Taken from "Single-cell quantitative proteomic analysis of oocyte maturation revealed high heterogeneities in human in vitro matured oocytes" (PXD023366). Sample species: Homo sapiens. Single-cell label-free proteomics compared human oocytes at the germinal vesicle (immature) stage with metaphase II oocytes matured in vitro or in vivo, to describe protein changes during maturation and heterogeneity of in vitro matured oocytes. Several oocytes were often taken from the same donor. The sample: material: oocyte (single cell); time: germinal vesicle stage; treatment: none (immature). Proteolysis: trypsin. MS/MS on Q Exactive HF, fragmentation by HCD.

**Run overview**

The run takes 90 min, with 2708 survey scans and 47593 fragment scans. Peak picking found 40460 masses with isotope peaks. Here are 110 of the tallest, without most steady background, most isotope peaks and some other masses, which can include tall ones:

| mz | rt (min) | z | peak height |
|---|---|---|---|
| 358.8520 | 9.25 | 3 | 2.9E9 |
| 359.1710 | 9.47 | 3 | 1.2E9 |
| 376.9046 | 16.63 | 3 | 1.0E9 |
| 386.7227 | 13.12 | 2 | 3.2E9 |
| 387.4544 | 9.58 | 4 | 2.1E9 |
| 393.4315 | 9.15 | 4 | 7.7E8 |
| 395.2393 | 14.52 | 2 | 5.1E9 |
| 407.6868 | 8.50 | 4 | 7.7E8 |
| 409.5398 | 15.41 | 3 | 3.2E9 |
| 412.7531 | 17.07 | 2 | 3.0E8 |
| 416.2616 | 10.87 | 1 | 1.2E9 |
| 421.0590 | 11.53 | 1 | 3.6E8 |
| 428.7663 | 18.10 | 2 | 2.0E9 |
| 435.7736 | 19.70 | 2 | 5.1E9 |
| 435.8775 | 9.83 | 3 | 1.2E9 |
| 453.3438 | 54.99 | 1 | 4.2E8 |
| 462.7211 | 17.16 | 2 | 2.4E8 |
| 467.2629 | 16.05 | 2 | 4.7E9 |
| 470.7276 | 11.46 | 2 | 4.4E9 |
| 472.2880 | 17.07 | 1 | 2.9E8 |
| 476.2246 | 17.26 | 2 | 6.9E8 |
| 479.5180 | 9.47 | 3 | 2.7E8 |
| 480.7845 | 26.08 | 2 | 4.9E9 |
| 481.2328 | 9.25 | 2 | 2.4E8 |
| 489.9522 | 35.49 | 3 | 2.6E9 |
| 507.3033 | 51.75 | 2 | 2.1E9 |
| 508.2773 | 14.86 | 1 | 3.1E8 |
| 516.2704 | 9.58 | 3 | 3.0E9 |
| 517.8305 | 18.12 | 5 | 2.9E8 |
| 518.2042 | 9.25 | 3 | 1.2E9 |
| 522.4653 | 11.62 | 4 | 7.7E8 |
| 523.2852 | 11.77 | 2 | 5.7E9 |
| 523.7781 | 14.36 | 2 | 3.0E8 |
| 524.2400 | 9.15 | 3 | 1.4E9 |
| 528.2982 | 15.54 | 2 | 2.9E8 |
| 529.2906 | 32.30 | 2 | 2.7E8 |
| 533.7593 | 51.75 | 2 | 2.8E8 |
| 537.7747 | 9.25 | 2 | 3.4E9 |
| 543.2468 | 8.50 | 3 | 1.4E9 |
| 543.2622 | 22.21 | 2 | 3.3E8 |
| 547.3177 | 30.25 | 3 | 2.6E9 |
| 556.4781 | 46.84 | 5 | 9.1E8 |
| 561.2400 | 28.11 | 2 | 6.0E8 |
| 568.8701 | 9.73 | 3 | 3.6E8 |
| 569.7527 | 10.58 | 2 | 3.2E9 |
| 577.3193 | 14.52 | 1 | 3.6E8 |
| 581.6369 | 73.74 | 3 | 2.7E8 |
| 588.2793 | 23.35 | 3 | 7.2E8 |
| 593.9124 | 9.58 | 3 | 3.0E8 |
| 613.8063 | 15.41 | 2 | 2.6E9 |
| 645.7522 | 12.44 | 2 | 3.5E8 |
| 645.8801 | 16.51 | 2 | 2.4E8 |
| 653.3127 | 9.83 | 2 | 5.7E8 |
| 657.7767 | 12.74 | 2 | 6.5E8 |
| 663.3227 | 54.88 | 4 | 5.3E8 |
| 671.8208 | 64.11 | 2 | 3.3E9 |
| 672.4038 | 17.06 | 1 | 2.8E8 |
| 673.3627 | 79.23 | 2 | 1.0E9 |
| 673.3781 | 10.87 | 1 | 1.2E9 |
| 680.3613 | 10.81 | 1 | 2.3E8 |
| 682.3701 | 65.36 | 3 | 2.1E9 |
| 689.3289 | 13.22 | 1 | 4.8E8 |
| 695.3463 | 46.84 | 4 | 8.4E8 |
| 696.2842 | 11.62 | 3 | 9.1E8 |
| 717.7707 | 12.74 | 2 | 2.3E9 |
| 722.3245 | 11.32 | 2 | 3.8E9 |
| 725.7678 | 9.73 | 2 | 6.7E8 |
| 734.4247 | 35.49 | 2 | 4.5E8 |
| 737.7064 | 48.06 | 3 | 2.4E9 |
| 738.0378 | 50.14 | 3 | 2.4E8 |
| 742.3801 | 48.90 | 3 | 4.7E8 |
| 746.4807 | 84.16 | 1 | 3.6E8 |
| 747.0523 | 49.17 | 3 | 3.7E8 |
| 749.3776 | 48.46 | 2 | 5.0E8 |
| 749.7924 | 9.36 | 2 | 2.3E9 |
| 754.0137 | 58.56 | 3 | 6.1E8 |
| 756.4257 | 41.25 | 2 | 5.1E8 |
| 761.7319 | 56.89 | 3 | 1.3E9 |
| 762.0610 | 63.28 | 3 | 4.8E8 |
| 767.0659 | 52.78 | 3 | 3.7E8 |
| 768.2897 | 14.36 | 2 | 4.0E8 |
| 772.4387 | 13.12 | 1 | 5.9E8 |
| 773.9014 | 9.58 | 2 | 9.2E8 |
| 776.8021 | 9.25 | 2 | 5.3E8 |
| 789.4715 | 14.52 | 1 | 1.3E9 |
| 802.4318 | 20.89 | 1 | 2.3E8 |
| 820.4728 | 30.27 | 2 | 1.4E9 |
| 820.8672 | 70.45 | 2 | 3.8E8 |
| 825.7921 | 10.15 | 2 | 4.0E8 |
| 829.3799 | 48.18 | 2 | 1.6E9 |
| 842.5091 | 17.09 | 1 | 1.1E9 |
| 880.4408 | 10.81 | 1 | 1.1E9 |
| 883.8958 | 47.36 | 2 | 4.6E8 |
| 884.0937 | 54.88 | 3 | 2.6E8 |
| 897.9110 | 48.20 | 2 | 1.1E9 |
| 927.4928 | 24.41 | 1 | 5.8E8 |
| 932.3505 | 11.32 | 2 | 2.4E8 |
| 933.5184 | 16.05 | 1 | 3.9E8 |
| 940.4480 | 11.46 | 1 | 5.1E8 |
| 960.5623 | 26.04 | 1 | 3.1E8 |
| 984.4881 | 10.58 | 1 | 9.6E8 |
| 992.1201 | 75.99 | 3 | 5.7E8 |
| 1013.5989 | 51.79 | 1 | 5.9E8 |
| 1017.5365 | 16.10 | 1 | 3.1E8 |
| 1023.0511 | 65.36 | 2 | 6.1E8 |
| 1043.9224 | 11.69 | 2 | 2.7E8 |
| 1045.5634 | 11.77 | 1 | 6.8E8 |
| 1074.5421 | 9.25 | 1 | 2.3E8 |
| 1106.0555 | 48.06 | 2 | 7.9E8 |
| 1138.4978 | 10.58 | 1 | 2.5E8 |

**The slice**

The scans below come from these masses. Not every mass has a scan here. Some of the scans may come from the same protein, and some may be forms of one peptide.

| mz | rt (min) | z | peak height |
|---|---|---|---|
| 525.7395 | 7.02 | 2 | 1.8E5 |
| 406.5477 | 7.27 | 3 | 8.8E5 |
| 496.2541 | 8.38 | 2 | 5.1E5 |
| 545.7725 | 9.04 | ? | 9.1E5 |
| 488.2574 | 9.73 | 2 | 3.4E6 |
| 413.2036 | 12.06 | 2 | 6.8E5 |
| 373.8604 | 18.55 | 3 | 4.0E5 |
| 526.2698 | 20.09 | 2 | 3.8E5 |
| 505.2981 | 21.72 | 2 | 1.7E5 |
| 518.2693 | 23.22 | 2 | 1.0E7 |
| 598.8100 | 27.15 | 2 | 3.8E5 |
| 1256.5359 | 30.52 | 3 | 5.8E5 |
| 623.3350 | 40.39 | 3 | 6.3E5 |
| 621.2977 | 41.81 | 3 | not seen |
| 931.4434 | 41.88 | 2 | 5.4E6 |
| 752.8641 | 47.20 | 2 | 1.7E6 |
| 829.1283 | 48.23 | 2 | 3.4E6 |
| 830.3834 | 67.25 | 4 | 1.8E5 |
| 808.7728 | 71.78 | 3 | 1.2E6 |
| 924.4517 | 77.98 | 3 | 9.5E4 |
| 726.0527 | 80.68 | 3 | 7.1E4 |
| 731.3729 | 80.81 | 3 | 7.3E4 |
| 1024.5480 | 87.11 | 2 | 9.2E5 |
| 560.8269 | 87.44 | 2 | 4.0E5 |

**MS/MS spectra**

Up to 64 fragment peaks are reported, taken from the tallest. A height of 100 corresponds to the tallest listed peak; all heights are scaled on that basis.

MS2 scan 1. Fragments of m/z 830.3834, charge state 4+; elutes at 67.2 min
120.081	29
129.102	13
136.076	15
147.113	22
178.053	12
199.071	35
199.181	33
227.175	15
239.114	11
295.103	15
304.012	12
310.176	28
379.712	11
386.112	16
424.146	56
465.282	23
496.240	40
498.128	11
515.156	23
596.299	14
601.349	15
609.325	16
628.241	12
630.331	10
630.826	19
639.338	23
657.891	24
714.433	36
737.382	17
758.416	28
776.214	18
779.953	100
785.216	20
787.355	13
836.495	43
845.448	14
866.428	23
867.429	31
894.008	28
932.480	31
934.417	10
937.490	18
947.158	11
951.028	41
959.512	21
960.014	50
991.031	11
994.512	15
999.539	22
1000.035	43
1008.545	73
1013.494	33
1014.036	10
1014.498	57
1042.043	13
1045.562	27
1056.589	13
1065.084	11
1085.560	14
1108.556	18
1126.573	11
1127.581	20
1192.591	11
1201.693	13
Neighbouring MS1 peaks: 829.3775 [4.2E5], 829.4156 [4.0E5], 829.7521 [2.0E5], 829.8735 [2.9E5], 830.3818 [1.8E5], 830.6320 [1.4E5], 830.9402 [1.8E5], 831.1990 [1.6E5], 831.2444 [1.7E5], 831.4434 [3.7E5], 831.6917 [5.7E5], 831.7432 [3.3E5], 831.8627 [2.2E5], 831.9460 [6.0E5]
Potential peptides:
1. HGAVMYQFFC(+57.02)PAMQVEETQGLSASTIC(+57.02)QK - uncertain
Protein: Zona pellucida sperm-binding protein 2 (ZP2, Q05996), if the peptide is right
Peak assignments: y1 (147.11), y11 (1192.59), b5 (496.24), b7 (787.36), b8 (934.42), y1-H2O (129.10), imm. F (120.08), imm. Y (136.08)
Apparently also in the isolation window: QNC(+57.02)ELFEQLGEYK (2+), giving y2 (310.18), y5 (609.33), y6 (737.38), y7 (866.43), y8 (1013.49), y9 (1126.57)

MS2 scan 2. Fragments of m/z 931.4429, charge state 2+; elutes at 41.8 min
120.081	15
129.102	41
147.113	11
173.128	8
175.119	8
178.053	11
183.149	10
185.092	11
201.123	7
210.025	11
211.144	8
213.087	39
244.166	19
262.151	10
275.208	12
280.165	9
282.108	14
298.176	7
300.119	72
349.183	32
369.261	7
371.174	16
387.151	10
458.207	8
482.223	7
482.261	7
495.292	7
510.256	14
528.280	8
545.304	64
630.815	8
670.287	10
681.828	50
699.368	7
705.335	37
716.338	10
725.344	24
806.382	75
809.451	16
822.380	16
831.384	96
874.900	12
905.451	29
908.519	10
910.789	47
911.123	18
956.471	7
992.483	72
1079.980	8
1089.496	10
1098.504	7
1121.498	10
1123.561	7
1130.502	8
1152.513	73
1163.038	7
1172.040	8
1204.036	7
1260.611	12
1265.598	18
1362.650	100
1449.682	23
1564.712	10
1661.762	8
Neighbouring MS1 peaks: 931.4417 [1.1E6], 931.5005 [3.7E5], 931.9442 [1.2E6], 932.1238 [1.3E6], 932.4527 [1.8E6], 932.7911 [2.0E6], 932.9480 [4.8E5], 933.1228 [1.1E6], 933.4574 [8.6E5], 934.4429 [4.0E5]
Potential peptides:
1. LSPDSPLC(+57.02)SVTC(+57.02)PVSSR - secure
Protein: Zona pellucida sperm-binding protein 2 (ZP2, Q05996)
Peak assignments: y1 (175.12), y2 (262.15), y3 (349.18), y5 (545.30), y6 (705.34), y7 (806.38), y8 (905.45), y9 (992.48), y10 (1152.51), y11 (1265.60), y12 (1362.65), y12++ (681.83), y13 (1449.68), y13++ (725.34), y14 (1564.71), y15 (1661.76), y15++ (831.38), y16++ (874.90), b2 (201.12), b3 (298.18), y5-NH3 (528.28), y13-H2O++ (716.34), y15-H2O++ (822.38), b3-H2O (280.17), b5-H2O (482.22), a2 (173.13), int(PL-CO) (183.15), int(SP) (185.09), int(PL) (211.14), int(PD) (213.09), int(SPD-H2O) (282.11), int(SPD) (300.12), int(PLC(+57.02)) (371.17), int(SPDS) (387.15), int(SPLC(+57.02)) (458.21), int(PDSPL) (510.26), int(PDSPLC(+57.02)) (670.29)

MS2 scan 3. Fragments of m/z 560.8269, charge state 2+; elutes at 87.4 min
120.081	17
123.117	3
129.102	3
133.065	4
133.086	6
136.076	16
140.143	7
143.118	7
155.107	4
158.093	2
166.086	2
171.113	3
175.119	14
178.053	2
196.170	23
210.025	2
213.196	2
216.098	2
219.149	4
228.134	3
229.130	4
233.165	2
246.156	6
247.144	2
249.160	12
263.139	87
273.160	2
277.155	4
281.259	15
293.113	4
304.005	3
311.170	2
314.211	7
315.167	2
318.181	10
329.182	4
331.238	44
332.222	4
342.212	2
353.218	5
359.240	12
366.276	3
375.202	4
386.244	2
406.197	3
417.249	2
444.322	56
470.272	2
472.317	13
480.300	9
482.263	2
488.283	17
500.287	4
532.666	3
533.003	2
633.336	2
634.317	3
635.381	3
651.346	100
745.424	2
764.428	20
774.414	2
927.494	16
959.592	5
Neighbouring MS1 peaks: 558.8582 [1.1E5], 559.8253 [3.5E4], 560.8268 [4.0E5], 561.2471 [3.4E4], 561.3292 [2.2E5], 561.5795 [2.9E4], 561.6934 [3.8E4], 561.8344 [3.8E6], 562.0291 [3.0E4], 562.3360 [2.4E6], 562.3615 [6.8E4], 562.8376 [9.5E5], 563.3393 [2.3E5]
Potential peptides:
1. GIFVQSLIPF - secure
Protein: Inactive hydroxysteroid dehydrogenase-like protein 1 (HSDL1, Q3SXM5)
Peak assignments: y1 (166.09), y2 (263.14), b2 (171.11), b3 (318.18), b4 (417.25), b7 (745.42), a2 (143.12), int(QSL-H2O) (311.17), int(VQS) (315.17), int(QSL) (329.18), int(FVQ) (375.20), int(IFVQ) (488.28), imm. F (120.08)

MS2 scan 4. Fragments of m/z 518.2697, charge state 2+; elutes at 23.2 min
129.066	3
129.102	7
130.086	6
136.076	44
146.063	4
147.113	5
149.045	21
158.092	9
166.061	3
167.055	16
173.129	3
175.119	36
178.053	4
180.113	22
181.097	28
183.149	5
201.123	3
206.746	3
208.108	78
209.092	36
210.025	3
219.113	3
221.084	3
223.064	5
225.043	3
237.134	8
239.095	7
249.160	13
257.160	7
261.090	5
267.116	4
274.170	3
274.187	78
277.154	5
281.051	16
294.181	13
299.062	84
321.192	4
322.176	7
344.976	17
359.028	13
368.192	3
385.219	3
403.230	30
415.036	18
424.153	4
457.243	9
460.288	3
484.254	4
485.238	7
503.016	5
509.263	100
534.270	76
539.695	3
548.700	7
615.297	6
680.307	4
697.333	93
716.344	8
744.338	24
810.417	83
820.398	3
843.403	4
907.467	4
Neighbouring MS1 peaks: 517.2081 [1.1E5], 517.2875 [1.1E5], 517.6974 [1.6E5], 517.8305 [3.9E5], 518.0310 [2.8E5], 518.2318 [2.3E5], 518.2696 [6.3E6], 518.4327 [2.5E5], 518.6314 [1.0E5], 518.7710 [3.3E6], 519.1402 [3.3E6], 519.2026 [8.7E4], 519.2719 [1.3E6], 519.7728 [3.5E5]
Potential peptides:
1. QPIYMEVR - secure
Protein: Zona pellucida sperm-binding protein 2 (ZP2, Q05996)
Peak assignments: y1 (175.12), y2 (274.19), y3 (403.23), y4 (534.27), y5 (697.33), y6 (810.42), y7 (907.47), y1-NH3 (158.09), y2-NH3 (257.16), y3-H2O (385.22), y5-NH3 (680.31), b2-H2O (208.11), b2-NH3 (209.09), b3-H2O (321.19), b3-NH3 (322.18), b4-H2O (484.25), b4-NH3 (485.24), b5-H2O (615.30), b6-H2O (744.34), b7-H2O (843.40), precursor-H2O++ (509.26), int(IY-CO) (249.16), int(ME) (261.09), int(IY) (277.15), int(YME) (424.15), imm. Y (136.08)

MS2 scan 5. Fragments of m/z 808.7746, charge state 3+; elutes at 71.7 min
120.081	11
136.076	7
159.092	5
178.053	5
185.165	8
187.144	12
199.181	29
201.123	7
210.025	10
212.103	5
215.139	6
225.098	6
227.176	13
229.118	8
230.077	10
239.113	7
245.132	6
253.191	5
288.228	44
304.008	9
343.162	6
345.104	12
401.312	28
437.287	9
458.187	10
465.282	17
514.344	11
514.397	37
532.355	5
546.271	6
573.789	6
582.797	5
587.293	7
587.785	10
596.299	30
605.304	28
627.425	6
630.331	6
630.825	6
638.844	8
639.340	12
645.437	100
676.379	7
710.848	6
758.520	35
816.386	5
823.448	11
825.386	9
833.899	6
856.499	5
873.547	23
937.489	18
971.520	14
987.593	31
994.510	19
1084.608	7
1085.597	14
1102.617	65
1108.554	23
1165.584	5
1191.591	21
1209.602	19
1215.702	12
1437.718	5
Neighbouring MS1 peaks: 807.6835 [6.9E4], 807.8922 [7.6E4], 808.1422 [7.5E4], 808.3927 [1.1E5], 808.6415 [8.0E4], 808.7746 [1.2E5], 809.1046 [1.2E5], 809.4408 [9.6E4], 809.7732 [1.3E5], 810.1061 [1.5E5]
Potential peptides: unknown

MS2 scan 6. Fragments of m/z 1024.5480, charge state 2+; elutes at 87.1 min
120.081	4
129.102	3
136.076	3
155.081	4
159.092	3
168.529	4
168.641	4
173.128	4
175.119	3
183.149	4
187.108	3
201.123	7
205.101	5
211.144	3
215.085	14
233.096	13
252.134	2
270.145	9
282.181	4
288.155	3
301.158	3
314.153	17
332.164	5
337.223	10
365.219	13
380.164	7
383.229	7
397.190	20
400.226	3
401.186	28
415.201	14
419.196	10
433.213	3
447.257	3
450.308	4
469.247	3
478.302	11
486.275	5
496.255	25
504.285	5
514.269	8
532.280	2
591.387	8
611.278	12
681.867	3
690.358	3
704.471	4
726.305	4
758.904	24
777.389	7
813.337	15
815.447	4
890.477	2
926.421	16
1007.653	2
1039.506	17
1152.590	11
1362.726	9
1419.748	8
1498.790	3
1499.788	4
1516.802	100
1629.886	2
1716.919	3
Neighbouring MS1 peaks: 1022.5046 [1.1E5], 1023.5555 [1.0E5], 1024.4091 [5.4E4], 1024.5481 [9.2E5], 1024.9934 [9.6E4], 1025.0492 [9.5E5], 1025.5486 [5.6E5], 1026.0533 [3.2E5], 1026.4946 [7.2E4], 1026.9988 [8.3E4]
Potential peptides:
1. MTVSLPGPILLLSDDSSFR - probable
Protein: Zona pellucida sperm-binding protein 2 (ZP2, Q05996)
Peak assignments: y1 (175.12), y4 (496.26), y5 (611.28), y6 (726.31), y7 (813.34), y8 (926.42), y9 (1039.51), y10 (1152.59), y12 (1362.73), y12++ (681.87), y13 (1419.75), y14 (1516.80), y14++ (758.90), y15 (1629.89), y15++ (815.45), y16 (1716.92), b2 (233.10), b3 (332.16), b4 (419.20), b5 (532.28), y14-H2O (1498.79), b2-H2O (215.09), b3-H2O (314.15), b4-H2O (401.19), b5-H2O (514.27), a2 (205.10), a5 (504.29), int(PG) (155.08), int(TV-CO) (173.13), int(LP-CO) (183.15), int(VS) (187.11), int(TV) (201.12), int(LP) (211.14), int(PGP) (252.13), int(TVS-H2O) (270.15), int(TVS) (288.16), int(LPGP) (365.22), int(PGPIL) (478.30), int(PGPILL) (591.39), imm. F (120.08), y14-H2O M+1 (1499.79)

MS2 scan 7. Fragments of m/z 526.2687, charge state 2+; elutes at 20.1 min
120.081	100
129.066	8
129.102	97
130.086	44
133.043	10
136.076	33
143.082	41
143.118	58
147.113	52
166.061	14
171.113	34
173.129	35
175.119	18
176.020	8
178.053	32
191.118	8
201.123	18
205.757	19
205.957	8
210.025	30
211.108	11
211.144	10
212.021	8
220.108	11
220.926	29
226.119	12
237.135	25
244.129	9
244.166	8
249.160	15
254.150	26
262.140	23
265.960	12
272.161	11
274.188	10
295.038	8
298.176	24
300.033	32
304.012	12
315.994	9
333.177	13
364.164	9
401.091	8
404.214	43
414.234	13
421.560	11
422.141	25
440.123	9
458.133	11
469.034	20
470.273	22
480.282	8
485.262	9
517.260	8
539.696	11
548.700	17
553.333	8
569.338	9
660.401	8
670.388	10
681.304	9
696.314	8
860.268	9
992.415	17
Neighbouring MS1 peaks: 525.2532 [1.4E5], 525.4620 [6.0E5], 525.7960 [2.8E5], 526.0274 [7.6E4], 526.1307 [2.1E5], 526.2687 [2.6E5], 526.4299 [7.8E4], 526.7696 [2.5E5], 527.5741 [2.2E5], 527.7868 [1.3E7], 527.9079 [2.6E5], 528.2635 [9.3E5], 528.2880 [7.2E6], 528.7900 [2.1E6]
Potential peptides:
1. QPIYM(+15.99)EVR - probable
Protein: Zona pellucida sperm-binding protein 2 (ZP2, Q05996)
Peak assignments: y1 (175.12), y2 (274.19), b2 (226.12), y5-NH3 (696.31), precursor-H2O++ (517.26), imm. Y (136.08)

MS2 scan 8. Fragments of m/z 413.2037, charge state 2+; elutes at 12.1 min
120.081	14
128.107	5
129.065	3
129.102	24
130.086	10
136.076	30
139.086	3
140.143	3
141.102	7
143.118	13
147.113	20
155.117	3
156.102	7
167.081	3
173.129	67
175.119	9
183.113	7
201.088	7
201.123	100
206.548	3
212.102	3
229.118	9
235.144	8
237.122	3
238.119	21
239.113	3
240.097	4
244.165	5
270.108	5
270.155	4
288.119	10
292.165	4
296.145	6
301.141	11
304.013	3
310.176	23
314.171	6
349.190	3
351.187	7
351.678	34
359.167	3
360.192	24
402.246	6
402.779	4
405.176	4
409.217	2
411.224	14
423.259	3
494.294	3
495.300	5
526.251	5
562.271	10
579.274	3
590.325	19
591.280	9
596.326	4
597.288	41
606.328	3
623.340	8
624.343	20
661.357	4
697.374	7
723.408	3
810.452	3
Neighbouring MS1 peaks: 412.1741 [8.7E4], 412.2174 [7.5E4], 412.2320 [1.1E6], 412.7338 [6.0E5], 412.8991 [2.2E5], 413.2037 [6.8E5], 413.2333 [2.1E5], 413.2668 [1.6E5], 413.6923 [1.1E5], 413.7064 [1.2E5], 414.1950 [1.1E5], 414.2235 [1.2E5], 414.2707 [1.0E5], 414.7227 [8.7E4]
Potential peptides:
1. DIADTYK - secure
Protein: Inactive hydroxysteroid dehydrogenase-like protein 1 (HSDL1, Q3SXM5)
Peak assignments: y1 (147.11), y2 (310.18), y3 (411.22), y4 (526.25), y5 (597.29), b2 (229.12), y1-H2O (129.10), y1-NH3 (130.09), y2-H2O (292.17), y5-H2O (579.27), a2 (201.12), int(ADT-H2O) (270.11), int(ADT) (288.12), imm. Y (136.08)

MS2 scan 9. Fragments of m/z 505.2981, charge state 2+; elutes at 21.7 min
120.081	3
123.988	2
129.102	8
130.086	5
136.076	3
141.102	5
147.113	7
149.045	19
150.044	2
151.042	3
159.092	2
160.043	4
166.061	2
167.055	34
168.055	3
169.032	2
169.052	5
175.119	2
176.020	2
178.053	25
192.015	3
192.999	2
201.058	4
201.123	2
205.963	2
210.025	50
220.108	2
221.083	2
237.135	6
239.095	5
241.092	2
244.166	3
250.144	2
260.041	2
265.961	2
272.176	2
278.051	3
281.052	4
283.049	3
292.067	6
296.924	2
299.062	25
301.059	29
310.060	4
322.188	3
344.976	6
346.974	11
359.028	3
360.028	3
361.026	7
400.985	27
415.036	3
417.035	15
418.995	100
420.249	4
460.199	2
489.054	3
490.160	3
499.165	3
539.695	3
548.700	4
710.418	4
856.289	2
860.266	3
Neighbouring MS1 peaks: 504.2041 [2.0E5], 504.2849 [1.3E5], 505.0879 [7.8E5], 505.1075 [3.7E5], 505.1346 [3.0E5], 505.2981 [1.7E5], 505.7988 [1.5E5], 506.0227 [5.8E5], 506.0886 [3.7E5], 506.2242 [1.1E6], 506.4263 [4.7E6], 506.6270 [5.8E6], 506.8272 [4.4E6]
Potential peptides:
1. LWAHLIEK - probable
Protein: Methylmalonyl-CoA mutase, mitochondrial (MMUT, P22033)
Peak assignments: y1 (147.11), y6 (710.42), y1-H2O (129.10), y1-NH3 (130.09), a2 (272.18), imm. W (159.09)

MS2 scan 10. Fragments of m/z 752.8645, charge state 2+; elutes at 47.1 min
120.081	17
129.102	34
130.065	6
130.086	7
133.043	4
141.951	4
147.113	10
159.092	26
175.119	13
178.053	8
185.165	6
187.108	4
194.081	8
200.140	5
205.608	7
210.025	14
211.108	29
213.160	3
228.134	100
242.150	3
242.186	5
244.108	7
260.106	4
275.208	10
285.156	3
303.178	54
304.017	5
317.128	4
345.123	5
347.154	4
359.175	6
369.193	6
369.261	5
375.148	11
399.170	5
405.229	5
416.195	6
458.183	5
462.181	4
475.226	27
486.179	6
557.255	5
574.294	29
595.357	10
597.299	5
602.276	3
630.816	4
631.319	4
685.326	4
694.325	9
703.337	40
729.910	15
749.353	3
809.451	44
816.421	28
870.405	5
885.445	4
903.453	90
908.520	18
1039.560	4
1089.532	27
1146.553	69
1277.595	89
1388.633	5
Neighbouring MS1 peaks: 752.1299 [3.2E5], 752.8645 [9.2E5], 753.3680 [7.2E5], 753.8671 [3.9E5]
Potential peptides:
1. VQMGWSIEVGDGAR - secure
Protein: Zona pellucida sperm-binding protein 2 (ZP2, Q05996)
Peak assignments: y1 (175.12), y3 (303.18), y5 (475.23), y6 (574.29), y7 (703.34), y8 (816.42), y9 (903.45), y10 (1089.53), y11 (1146.55), y12 (1277.60), b2 (228.13), b3 (359.18), b4 (416.20), b5 (602.28), y7-H2O (685.33), y9-H2O (885.45), y13-NH3 (1388.63), y13-H2O++ (694.33), b2-NH3 (211.11), b4-NH3 (399.17), a2 (200.14), int(GW) (244.11), int(QM) (260.11), int(QMG) (317.13), int(MGW) (375.15), int(MGWS) (462.18), imm. W (159.09)

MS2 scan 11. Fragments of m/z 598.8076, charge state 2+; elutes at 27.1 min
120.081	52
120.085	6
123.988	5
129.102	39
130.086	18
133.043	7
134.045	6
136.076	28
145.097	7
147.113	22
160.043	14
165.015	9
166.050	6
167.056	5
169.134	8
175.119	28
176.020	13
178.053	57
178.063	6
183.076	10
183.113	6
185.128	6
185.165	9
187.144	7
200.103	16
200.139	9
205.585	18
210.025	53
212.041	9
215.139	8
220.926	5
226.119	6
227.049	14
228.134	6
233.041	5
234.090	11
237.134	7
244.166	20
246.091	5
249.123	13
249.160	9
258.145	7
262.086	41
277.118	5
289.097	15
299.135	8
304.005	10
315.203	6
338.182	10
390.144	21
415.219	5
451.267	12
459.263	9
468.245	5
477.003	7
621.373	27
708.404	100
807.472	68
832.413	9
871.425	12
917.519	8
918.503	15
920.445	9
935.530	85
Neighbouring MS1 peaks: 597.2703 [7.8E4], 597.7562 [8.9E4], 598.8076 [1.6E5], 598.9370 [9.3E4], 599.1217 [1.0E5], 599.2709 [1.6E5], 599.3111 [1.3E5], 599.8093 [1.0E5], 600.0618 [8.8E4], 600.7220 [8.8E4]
Potential peptides:
1. TC(+57.02)QVSGLLYR - secure
Protein: Protein kinase C-binding protein NELL1 (NELL1, Q92832)
Peak assignments: y1 (175.12), y2 (338.18), y3 (451.27), y5 (621.37), y6 (708.40), y7 (807.47), y8 (935.53), b2 (262.09), b3 (390.14), y8-H2O (917.52), y8-NH3 (918.50), y8-H2O++ (459.26), a2 (234.09), int(QV-CO) (200.14), int(QV) (228.13), int(SGL) (258.15), int(C(+57.02)Q) (289.10), imm. C(cam) (133.04), imm. Y (136.08)

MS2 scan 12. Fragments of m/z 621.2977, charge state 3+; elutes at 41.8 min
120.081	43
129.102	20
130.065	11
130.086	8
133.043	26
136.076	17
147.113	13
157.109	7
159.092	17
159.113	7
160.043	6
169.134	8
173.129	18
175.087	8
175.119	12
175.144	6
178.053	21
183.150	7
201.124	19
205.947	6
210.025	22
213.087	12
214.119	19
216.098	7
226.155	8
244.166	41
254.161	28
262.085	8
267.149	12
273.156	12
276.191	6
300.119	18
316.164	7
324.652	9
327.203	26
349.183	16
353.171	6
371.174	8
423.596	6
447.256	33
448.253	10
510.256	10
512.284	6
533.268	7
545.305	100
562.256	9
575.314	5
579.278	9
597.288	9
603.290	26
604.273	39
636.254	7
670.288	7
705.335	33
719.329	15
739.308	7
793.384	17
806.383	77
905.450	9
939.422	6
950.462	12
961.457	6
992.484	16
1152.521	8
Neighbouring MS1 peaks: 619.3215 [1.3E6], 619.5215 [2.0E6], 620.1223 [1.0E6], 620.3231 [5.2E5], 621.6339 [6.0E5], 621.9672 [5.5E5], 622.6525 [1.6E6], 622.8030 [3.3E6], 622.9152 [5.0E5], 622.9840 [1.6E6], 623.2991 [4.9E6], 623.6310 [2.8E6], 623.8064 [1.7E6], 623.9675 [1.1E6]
The same neutral mass as scan 2, at another charge and at about the same time. The peaks in common include scan 2's y1, y3, y5, y6, y7, y8, y9 and y10.
Potential peptides:
1. LSPDSPLC(+57.02)SVTC(+57.02)PVSSR - secure
Protein: Zona pellucida sperm-binding protein 2 (ZP2, Q05996)
Peak assignments: y1 (175.12), y3 (349.18), y4 (448.25), y5 (545.31), y5++ (273.16), y6 (705.34), y6++ (353.17), y7 (806.38), y8 (905.45), y9 (992.48), y10 (1152.52), b2 (201.12), b6 (597.29), y1-H2O (157.11), b6-H2O (579.28), b9-H2O (939.42), a2 (173.13), int(SPD) (300.12), int(PLC(+57.02)) (371.17), int(PDSPL) (510.26), int(PDSPLC(+57.02)) (670.29), imm. C(cam) (133.04)

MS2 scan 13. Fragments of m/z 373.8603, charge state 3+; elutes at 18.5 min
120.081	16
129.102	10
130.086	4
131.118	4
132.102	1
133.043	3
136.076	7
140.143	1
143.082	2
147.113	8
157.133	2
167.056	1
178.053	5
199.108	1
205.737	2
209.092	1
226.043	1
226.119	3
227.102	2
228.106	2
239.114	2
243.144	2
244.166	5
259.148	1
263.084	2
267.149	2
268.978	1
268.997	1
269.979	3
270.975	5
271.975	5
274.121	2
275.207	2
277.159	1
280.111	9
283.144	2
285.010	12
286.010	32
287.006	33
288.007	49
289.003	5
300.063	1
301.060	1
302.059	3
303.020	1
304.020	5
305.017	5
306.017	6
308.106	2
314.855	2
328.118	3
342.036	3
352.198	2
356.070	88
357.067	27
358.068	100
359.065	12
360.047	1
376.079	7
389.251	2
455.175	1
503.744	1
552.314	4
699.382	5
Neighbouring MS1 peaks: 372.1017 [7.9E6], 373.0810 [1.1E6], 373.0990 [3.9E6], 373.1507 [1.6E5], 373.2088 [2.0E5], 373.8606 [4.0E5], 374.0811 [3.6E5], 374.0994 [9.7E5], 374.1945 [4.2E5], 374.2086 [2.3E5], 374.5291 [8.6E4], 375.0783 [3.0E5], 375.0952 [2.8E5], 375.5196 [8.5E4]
Potential peptides:
1. LC(+57.02)FFYNKK - probable
Protein: Afamin (AFM, P43652)
Peak assignments: y1 (147.11), y2 (275.21), y3 (389.25), y4 (552.31), y5 (699.38), y7++ (503.74), b2 (274.12), y1-H2O (129.10), y1-NH3 (130.09), imm. F (120.08), imm. C(cam) (133.04), imm. Y (136.08)

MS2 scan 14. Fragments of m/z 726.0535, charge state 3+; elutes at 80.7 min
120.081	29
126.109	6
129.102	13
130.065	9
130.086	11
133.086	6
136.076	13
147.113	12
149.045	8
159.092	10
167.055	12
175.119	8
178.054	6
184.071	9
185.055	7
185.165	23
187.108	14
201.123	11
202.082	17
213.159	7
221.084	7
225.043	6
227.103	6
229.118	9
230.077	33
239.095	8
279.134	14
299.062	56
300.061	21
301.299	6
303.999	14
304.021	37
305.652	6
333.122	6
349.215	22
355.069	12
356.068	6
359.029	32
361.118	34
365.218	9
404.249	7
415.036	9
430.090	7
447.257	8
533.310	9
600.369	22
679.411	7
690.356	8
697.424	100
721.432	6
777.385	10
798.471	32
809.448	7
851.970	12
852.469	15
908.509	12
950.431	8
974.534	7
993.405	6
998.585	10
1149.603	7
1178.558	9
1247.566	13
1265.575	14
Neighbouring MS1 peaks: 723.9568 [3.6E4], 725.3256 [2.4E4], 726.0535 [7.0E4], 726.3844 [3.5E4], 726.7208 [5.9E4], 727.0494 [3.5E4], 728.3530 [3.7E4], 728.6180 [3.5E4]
Potential peptides:
1. NDMLLNINVESLTPPVASVK + a sodium ion in place of a proton (+21.982 Da) (site open) - probable
Protein: Zona pellucida sperm-binding protein 2 (ZP2, Q05996)
Peak assignments: y1 (147.11), y4 (404.25), y6 (600.37), y7 (697.42), y7++ (349.22), y8 (798.47), y10 (998.59), y11 (1149.60), y16++ (851.97), y17++ (908.51), b2 (230.08), b3 (361.12), b10 (1178.56), b11 (1265.58), y1-H2O (129.10), y1-NH3 (130.09), y7-H2O (679.41), b11-H2O (1247.57), a2 (202.08), a3 (333.12), int(SV) (187.11), int(SL) (201.12), int(PPVA) (365.22), y16++ M+1 (852.47)

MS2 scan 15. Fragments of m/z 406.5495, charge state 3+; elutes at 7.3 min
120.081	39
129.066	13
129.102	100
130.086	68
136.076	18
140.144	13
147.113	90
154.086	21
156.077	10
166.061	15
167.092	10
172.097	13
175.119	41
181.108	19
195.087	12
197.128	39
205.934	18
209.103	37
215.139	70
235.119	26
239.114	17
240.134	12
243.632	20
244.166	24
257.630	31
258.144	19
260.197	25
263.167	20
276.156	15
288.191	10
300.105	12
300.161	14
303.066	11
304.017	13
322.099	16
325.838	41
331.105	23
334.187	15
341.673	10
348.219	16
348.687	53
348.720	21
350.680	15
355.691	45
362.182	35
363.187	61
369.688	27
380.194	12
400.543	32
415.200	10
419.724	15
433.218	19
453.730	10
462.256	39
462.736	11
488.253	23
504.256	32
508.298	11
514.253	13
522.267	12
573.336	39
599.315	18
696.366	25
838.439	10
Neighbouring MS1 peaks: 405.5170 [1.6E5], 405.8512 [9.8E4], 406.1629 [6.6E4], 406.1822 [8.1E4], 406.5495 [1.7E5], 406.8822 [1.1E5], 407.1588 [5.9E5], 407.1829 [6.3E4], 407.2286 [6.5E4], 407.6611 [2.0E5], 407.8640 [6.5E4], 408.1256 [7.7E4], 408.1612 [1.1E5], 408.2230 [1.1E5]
Potential peptides:
1. EIHAAPHVSEK - secure
Protein: Protein kinase C-binding protein NELL1 (NELL1, Q92832)
Peak assignments: y1 (147.11), y2 (276.16), y3 (363.19), y4 (462.26), y5 (599.32), y5++ (300.16), y6 (696.37), y6++ (348.69), y8 (838.44), y8++ (419.72), y9++ (488.25), y9+++ (325.84), b3 (380.19), b5 (522.27), y1-H2O (129.10), y1-NH3 (130.09), y2-H2O (258.14), b3-H2O (362.18), b4-H2O (433.22), b5-H2O (504.26), b7-H2O++ (369.69), b9-H2O++ (462.74), a2 (215.14), precursor-H2O+++ (400.54), int(HA-CO) (181.11), int(HA) (209.10), int(PH) (235.12), int(AAP) (240.13), int(PHV) (334.19)

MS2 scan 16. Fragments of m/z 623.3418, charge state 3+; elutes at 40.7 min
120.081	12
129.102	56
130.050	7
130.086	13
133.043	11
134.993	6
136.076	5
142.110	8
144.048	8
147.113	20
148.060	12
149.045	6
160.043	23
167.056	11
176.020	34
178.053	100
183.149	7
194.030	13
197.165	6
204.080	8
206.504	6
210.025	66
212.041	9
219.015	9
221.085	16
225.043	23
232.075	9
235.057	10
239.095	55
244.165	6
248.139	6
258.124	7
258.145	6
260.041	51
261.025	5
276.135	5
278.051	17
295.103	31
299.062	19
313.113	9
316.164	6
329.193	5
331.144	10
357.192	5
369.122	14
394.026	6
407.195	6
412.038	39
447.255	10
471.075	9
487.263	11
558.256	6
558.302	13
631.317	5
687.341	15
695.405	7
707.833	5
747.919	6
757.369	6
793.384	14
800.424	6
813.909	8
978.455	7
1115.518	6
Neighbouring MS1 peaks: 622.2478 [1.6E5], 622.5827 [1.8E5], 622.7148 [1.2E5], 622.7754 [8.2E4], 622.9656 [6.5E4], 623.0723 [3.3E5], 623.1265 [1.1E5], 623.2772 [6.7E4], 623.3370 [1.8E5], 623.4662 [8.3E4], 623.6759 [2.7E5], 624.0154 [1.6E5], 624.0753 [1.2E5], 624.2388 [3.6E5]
Potential peptides:
1. KLLVDAIHNQLTDMEK - probable
Protein: Ufm1-specific protease 2 (UFSP2, Q9NUQ7)
Peak assignments: y1 (147.11), y3 (407.20), y8 (978.46), y9 (1115.52), y9++ (558.26), y12++ (707.83), y13++ (757.37), y14++ (813.91), y1-H2O (129.10), y1-NH3 (130.09), y2-H2O (258.15)

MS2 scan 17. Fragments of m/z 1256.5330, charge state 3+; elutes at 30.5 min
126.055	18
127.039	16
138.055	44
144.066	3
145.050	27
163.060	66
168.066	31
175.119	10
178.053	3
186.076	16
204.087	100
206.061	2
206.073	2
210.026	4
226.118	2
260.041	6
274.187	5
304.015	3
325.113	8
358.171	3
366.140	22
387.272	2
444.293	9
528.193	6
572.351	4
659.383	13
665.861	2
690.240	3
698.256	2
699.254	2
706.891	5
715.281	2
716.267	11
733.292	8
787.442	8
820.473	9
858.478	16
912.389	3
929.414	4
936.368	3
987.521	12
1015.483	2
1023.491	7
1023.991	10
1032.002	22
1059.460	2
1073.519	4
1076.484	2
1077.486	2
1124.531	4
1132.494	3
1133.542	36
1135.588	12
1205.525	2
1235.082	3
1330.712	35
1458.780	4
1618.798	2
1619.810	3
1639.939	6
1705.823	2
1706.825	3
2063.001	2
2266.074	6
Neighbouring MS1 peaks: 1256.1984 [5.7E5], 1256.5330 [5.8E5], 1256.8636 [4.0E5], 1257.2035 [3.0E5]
Potential peptides:
1. VGN(+1702.58)SSC(+57.02)QPVFEAQSQGLVR picked at isotope +2 - probable
Protein: Zona pellucida sperm-binding protein 2 (ZP2, Q05996)
Peak assignments: y1 (175.12), y2 (274.19), y3 (387.27), y4 (444.29), y5 (572.35), y6 (659.38), y7 (787.44), y8 (858.48), y9 (987.52), y12 (1330.71), y12++ (665.86), y13 (1458.78), y14 (1618.80), y15 (1705.82), b4 (358.17), b7 (733.29), b9 (929.41), b10 (1076.48), b11 (1205.53), b7-H2O (715.28), b7-NH3 (716.27), b9-NH3 (912.39), b10-NH3 (1059.46), HexNAc fragment oxonium (138.06), HexNAc fragment oxonium (144.07), HexNAc-2H2O oxonium (168.07), HexNAc-H2O oxonium (186.08), HexNAc oxonium (204.09), HexHexNAc oxonium (366.14), Hex2HexNAc oxonium (528.19), Y0++ (1032.00), Y1++ (1133.54), Y2++ (1235.08), Y0 (2063.00), Y1 (2266.07), int(QP) (226.12), b10 M+1 (1077.49), y14 M+1 (1619.81), y15 M+1 (1706.83)

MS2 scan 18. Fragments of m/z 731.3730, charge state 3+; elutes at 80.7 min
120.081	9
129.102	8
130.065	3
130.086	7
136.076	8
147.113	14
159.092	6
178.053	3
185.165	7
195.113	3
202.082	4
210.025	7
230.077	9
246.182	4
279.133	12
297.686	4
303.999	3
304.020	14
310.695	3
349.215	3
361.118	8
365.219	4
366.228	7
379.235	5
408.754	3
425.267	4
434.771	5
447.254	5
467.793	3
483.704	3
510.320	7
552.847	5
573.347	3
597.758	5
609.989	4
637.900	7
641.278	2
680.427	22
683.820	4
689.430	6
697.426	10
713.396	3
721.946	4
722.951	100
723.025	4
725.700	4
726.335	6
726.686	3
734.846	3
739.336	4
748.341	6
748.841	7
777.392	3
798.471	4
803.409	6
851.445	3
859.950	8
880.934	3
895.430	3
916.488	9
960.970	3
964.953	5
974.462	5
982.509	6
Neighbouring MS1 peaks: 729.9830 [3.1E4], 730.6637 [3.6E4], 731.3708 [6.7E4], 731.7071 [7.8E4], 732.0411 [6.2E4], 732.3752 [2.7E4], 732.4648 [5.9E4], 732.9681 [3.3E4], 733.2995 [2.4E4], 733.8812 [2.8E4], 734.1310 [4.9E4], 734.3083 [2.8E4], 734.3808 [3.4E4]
Potential peptides:
1. NDMLLNINVESLTPPVASVK and a potassium ion in place of a proton (+37.956 Da), position not fixed by the fragments - uncertain
Protein: Zona pellucida sperm-binding protein 2 (ZP2, Q05996), if the peptide is right
Peak assignments: y1 (147.11), y2 (246.18), y7 (697.43), y7++ (349.22), y8 (798.47), y15++ (803.41), y16++ (859.95), y17++ (916.49), b2 (230.08), b3 (361.12), y1-H2O (129.10), y1-NH3 (130.09), y16-NH3++ (851.45), a2 (202.08), precursor-NH3+++ (725.70), int(PPVA) (365.22)

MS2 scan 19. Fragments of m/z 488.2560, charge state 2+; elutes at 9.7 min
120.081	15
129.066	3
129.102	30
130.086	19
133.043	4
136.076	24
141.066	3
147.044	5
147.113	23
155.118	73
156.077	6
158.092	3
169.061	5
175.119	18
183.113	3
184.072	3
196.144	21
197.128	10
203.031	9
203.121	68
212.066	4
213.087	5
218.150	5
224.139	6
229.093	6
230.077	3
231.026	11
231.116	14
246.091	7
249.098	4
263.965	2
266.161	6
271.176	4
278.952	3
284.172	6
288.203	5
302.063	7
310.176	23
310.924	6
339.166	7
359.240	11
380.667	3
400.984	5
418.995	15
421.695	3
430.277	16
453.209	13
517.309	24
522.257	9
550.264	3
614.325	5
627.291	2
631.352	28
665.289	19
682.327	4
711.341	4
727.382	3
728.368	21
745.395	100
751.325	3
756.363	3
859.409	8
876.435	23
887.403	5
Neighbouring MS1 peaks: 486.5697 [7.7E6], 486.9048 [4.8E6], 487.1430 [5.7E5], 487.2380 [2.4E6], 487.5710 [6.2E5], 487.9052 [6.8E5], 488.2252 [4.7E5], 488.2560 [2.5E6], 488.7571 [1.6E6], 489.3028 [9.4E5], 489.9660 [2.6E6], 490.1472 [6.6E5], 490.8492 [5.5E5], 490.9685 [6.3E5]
Potential peptides:
1. VMNNSAALR - secure
Protein: Zona pellucida sperm-binding protein 2 (ZP2, Q05996)
Peak assignments: y1 (175.12), y2 (288.20), y3 (359.24), y4 (430.28), y5 (517.31), y6 (631.35), y7 (745.40), y8 (876.44), b2 (231.12), y1-NH3 (158.09), y2-NH3 (271.18), y6-NH3 (614.33), y7-H2O (727.38), y7-NH3 (728.37), y8-NH3 (859.41), a2 (203.12), int(NN) (229.09), int(MN) (246.09)

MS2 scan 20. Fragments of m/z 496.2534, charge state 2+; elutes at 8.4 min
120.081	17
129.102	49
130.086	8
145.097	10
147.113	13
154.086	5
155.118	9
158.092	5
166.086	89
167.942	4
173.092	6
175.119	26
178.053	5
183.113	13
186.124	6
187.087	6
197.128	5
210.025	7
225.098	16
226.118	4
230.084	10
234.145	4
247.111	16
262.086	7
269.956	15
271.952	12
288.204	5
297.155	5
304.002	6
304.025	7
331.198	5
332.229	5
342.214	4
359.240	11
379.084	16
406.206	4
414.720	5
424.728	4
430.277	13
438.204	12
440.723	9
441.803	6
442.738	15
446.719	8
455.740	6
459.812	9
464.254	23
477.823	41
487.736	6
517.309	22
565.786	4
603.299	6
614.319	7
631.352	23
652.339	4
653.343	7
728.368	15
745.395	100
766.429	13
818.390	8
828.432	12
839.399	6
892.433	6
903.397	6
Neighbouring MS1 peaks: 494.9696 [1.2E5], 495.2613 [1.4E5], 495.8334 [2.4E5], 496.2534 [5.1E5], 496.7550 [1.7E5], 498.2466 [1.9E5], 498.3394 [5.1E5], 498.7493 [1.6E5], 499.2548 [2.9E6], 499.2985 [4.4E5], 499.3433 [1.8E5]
Compared with scan 19, the neutral mass is about 15.99 Da heavier. Recurring here: that scan's y1, y2, y3, y4, y5, y6 and y7. Moved by the same mass: that scan's b2 to 247.11, y8 to 892.43.
Potential peptides:
1. VM(+15.99)NNSAALR - secure
Protein: Zona pellucida sperm-binding protein 2 (ZP2, Q05996)
Peak assignments: y1 (175.12), y2 (288.20), y3 (359.24), y4 (430.28), y5 (517.31), y6 (631.35), y7 (745.40), y8 (892.43), y8++ (446.72), b2 (247.11), y1-NH3 (158.09), y3-NH3 (342.21), y6-NH3 (614.32), y7-NH3 (728.37), y8-CH4SO (828.43), y8-CH4SO++ (414.72), y8-NH3++ (438.20), b2-CH4SO (183.11), b3-CH4SO (297.16), precursor-CH4SO++ (464.25), precursor-NH3++ (487.74)

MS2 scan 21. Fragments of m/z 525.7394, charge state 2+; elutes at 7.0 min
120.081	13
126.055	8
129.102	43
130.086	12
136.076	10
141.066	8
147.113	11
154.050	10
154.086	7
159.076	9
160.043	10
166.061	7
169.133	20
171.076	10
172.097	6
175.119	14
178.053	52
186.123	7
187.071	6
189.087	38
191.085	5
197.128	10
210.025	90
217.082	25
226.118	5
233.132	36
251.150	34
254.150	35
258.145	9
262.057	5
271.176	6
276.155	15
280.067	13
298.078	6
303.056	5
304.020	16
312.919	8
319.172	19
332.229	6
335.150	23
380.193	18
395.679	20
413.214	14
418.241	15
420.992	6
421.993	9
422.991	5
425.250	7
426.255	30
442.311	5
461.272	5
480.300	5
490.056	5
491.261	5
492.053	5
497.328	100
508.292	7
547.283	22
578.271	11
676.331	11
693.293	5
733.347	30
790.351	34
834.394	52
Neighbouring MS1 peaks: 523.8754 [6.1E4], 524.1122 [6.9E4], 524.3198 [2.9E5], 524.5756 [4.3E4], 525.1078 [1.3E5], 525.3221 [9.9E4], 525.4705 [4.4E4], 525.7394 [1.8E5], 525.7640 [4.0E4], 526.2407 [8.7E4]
Potential peptides:
1. SETGEEVGSR - secure
Protein: Zona pellucida sperm-binding protein 2 (ZP2, Q05996)
Peak assignments: y1 (175.12), y3 (319.17), y4 (418.24), y5 (547.28), y6 (676.33), y7 (733.35), y8 (834.39), b2 (217.08), a2 (189.09)

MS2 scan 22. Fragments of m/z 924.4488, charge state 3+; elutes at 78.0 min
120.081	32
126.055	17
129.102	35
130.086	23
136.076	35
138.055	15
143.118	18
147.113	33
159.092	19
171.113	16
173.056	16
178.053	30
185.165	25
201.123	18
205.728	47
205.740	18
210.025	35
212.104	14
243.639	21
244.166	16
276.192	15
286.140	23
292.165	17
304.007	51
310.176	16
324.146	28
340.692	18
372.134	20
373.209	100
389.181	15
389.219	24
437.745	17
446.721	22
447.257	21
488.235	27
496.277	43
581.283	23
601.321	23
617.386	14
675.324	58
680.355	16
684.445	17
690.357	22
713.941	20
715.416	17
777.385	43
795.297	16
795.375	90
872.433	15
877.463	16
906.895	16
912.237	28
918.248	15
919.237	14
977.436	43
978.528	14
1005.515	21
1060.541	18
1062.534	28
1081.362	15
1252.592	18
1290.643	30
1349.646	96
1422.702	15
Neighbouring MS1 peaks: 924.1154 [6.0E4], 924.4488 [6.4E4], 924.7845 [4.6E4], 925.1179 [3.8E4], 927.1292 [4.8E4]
Potential peptides:
1. WHASVVDPLGLDMPNC(+57.02)TYILDPEK picked at isotope +1 - secure
Protein: Zona pellucida sperm-binding protein 2 (ZP2, Q05996)
Peak assignments: y1 (147.11), y3 (373.21), y4 (488.24), y5 (601.32), y7 (877.46), y8 (978.53), y10 (1252.59), y11 (1349.65), y11++ (675.32), b2 (324.15), b5 (581.28), b6 (680.36), b7 (795.38), b8++ (446.72), b9 (1005.52), b10 (1062.53), b12 (1290.64), y1-H2O (129.10), y1-NH3 (130.09), b7-H2O++ (389.18), int(LG-CO) (143.12), int(LG) (171.11), int(PN) (212.10), int(GLD) (286.14), int(PNC(+57.02)) (372.13), int(PLGLD) (496.28), imm. Y (136.08), imm. W (159.09)

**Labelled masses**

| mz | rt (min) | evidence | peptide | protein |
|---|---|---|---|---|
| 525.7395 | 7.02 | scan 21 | SETGEEVGSR | ZP2 |
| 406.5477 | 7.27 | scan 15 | EIHAAPHVSEK | NELL1 |
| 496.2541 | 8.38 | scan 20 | VM(+15.99)NNSAALR | ZP2 |
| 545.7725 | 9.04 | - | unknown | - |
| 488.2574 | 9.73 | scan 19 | VMNNSAALR | ZP2 |
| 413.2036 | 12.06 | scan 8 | DIADTYK | HSDL1 |
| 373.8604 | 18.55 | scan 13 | LC(+57.02)FFYNKK | AFM |
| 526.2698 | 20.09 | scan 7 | QPIYM(+15.99)EVR | ZP2 |
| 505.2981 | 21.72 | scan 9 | LWAHLIEK | MMUT |
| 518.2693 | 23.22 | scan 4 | QPIYMEVR | ZP2 |
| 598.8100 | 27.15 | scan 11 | TC(+57.02)QVSGLLYR | NELL1 |
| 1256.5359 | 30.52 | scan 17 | VGN(+1702.58)SSC(+57.02)QPVFEAQSQGLVR picked at isotope +2 | ZP2 |
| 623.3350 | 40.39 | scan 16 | KLLVDAIHNQLTDMEK | UFSP2 |
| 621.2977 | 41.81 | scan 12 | LSPDSPLC(+57.02)SVTC(+57.02)PVSSR | ZP2 |
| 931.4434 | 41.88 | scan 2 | LSPDSPLC(+57.02)SVTC(+57.02)PVSSR | ZP2 |
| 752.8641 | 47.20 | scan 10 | VQMGWSIEVGDGAR | ZP2 |
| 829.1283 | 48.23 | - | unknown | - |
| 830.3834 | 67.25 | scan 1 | HGAVMYQFFC(+57.02)PAMQVEETQGLSASTIC(+57.02)QK (uncertain) | ZP2, if the peptide is right |
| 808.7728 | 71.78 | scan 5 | unknown | - |
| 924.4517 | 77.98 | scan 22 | WHASVVDPLGLDMPNC(+57.02)TYILDPEK picked at isotope +1 | ZP2 |
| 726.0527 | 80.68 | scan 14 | NDMLLNINVESLTPPVASVK plus a sodium ion in place of a proton (+21.982 Da), site not determined | ZP2 |
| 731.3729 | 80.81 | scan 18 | NDMLLNINVESLTPPVASVK + a potassium ion in place of a proton (+37.956 Da) (site open) (only a guess) | ZP2, if the peptide is right |
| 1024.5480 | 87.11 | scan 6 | MTVSLPGPILLLSDDSSFR | ZP2 |
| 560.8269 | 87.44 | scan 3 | GIFVQSLIPF | HSDL1 |

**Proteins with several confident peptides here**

- Scans 2, 4, 6, 7, 10, 12, 14, 17, 19, 20, 21 and 22: 9 peptides of Zona pellucida sperm-binding protein 2 (ZP2, Q05996). These scans cover residues 73-96, 120-128, 180-193, 398-416, 470-489, 522-529, 623-639, 652-670 and 689-698 of its 745 residues. Scans 1 and 18 may belong here too.
- Scans 3 and 8: 2 peptides of Inactive hydroxysteroid dehydrogenase-like protein 1 (HSDL1, Q3SXM5). These scans cover residues 110-116 and 240-249 of its 330 residues.
- Scans 11 and 15: 2 peptides of Protein kinase C-binding protein NELL1 (NELL1, Q92832). These scans cover residues 66-76 and 272-281 of its 810 residues.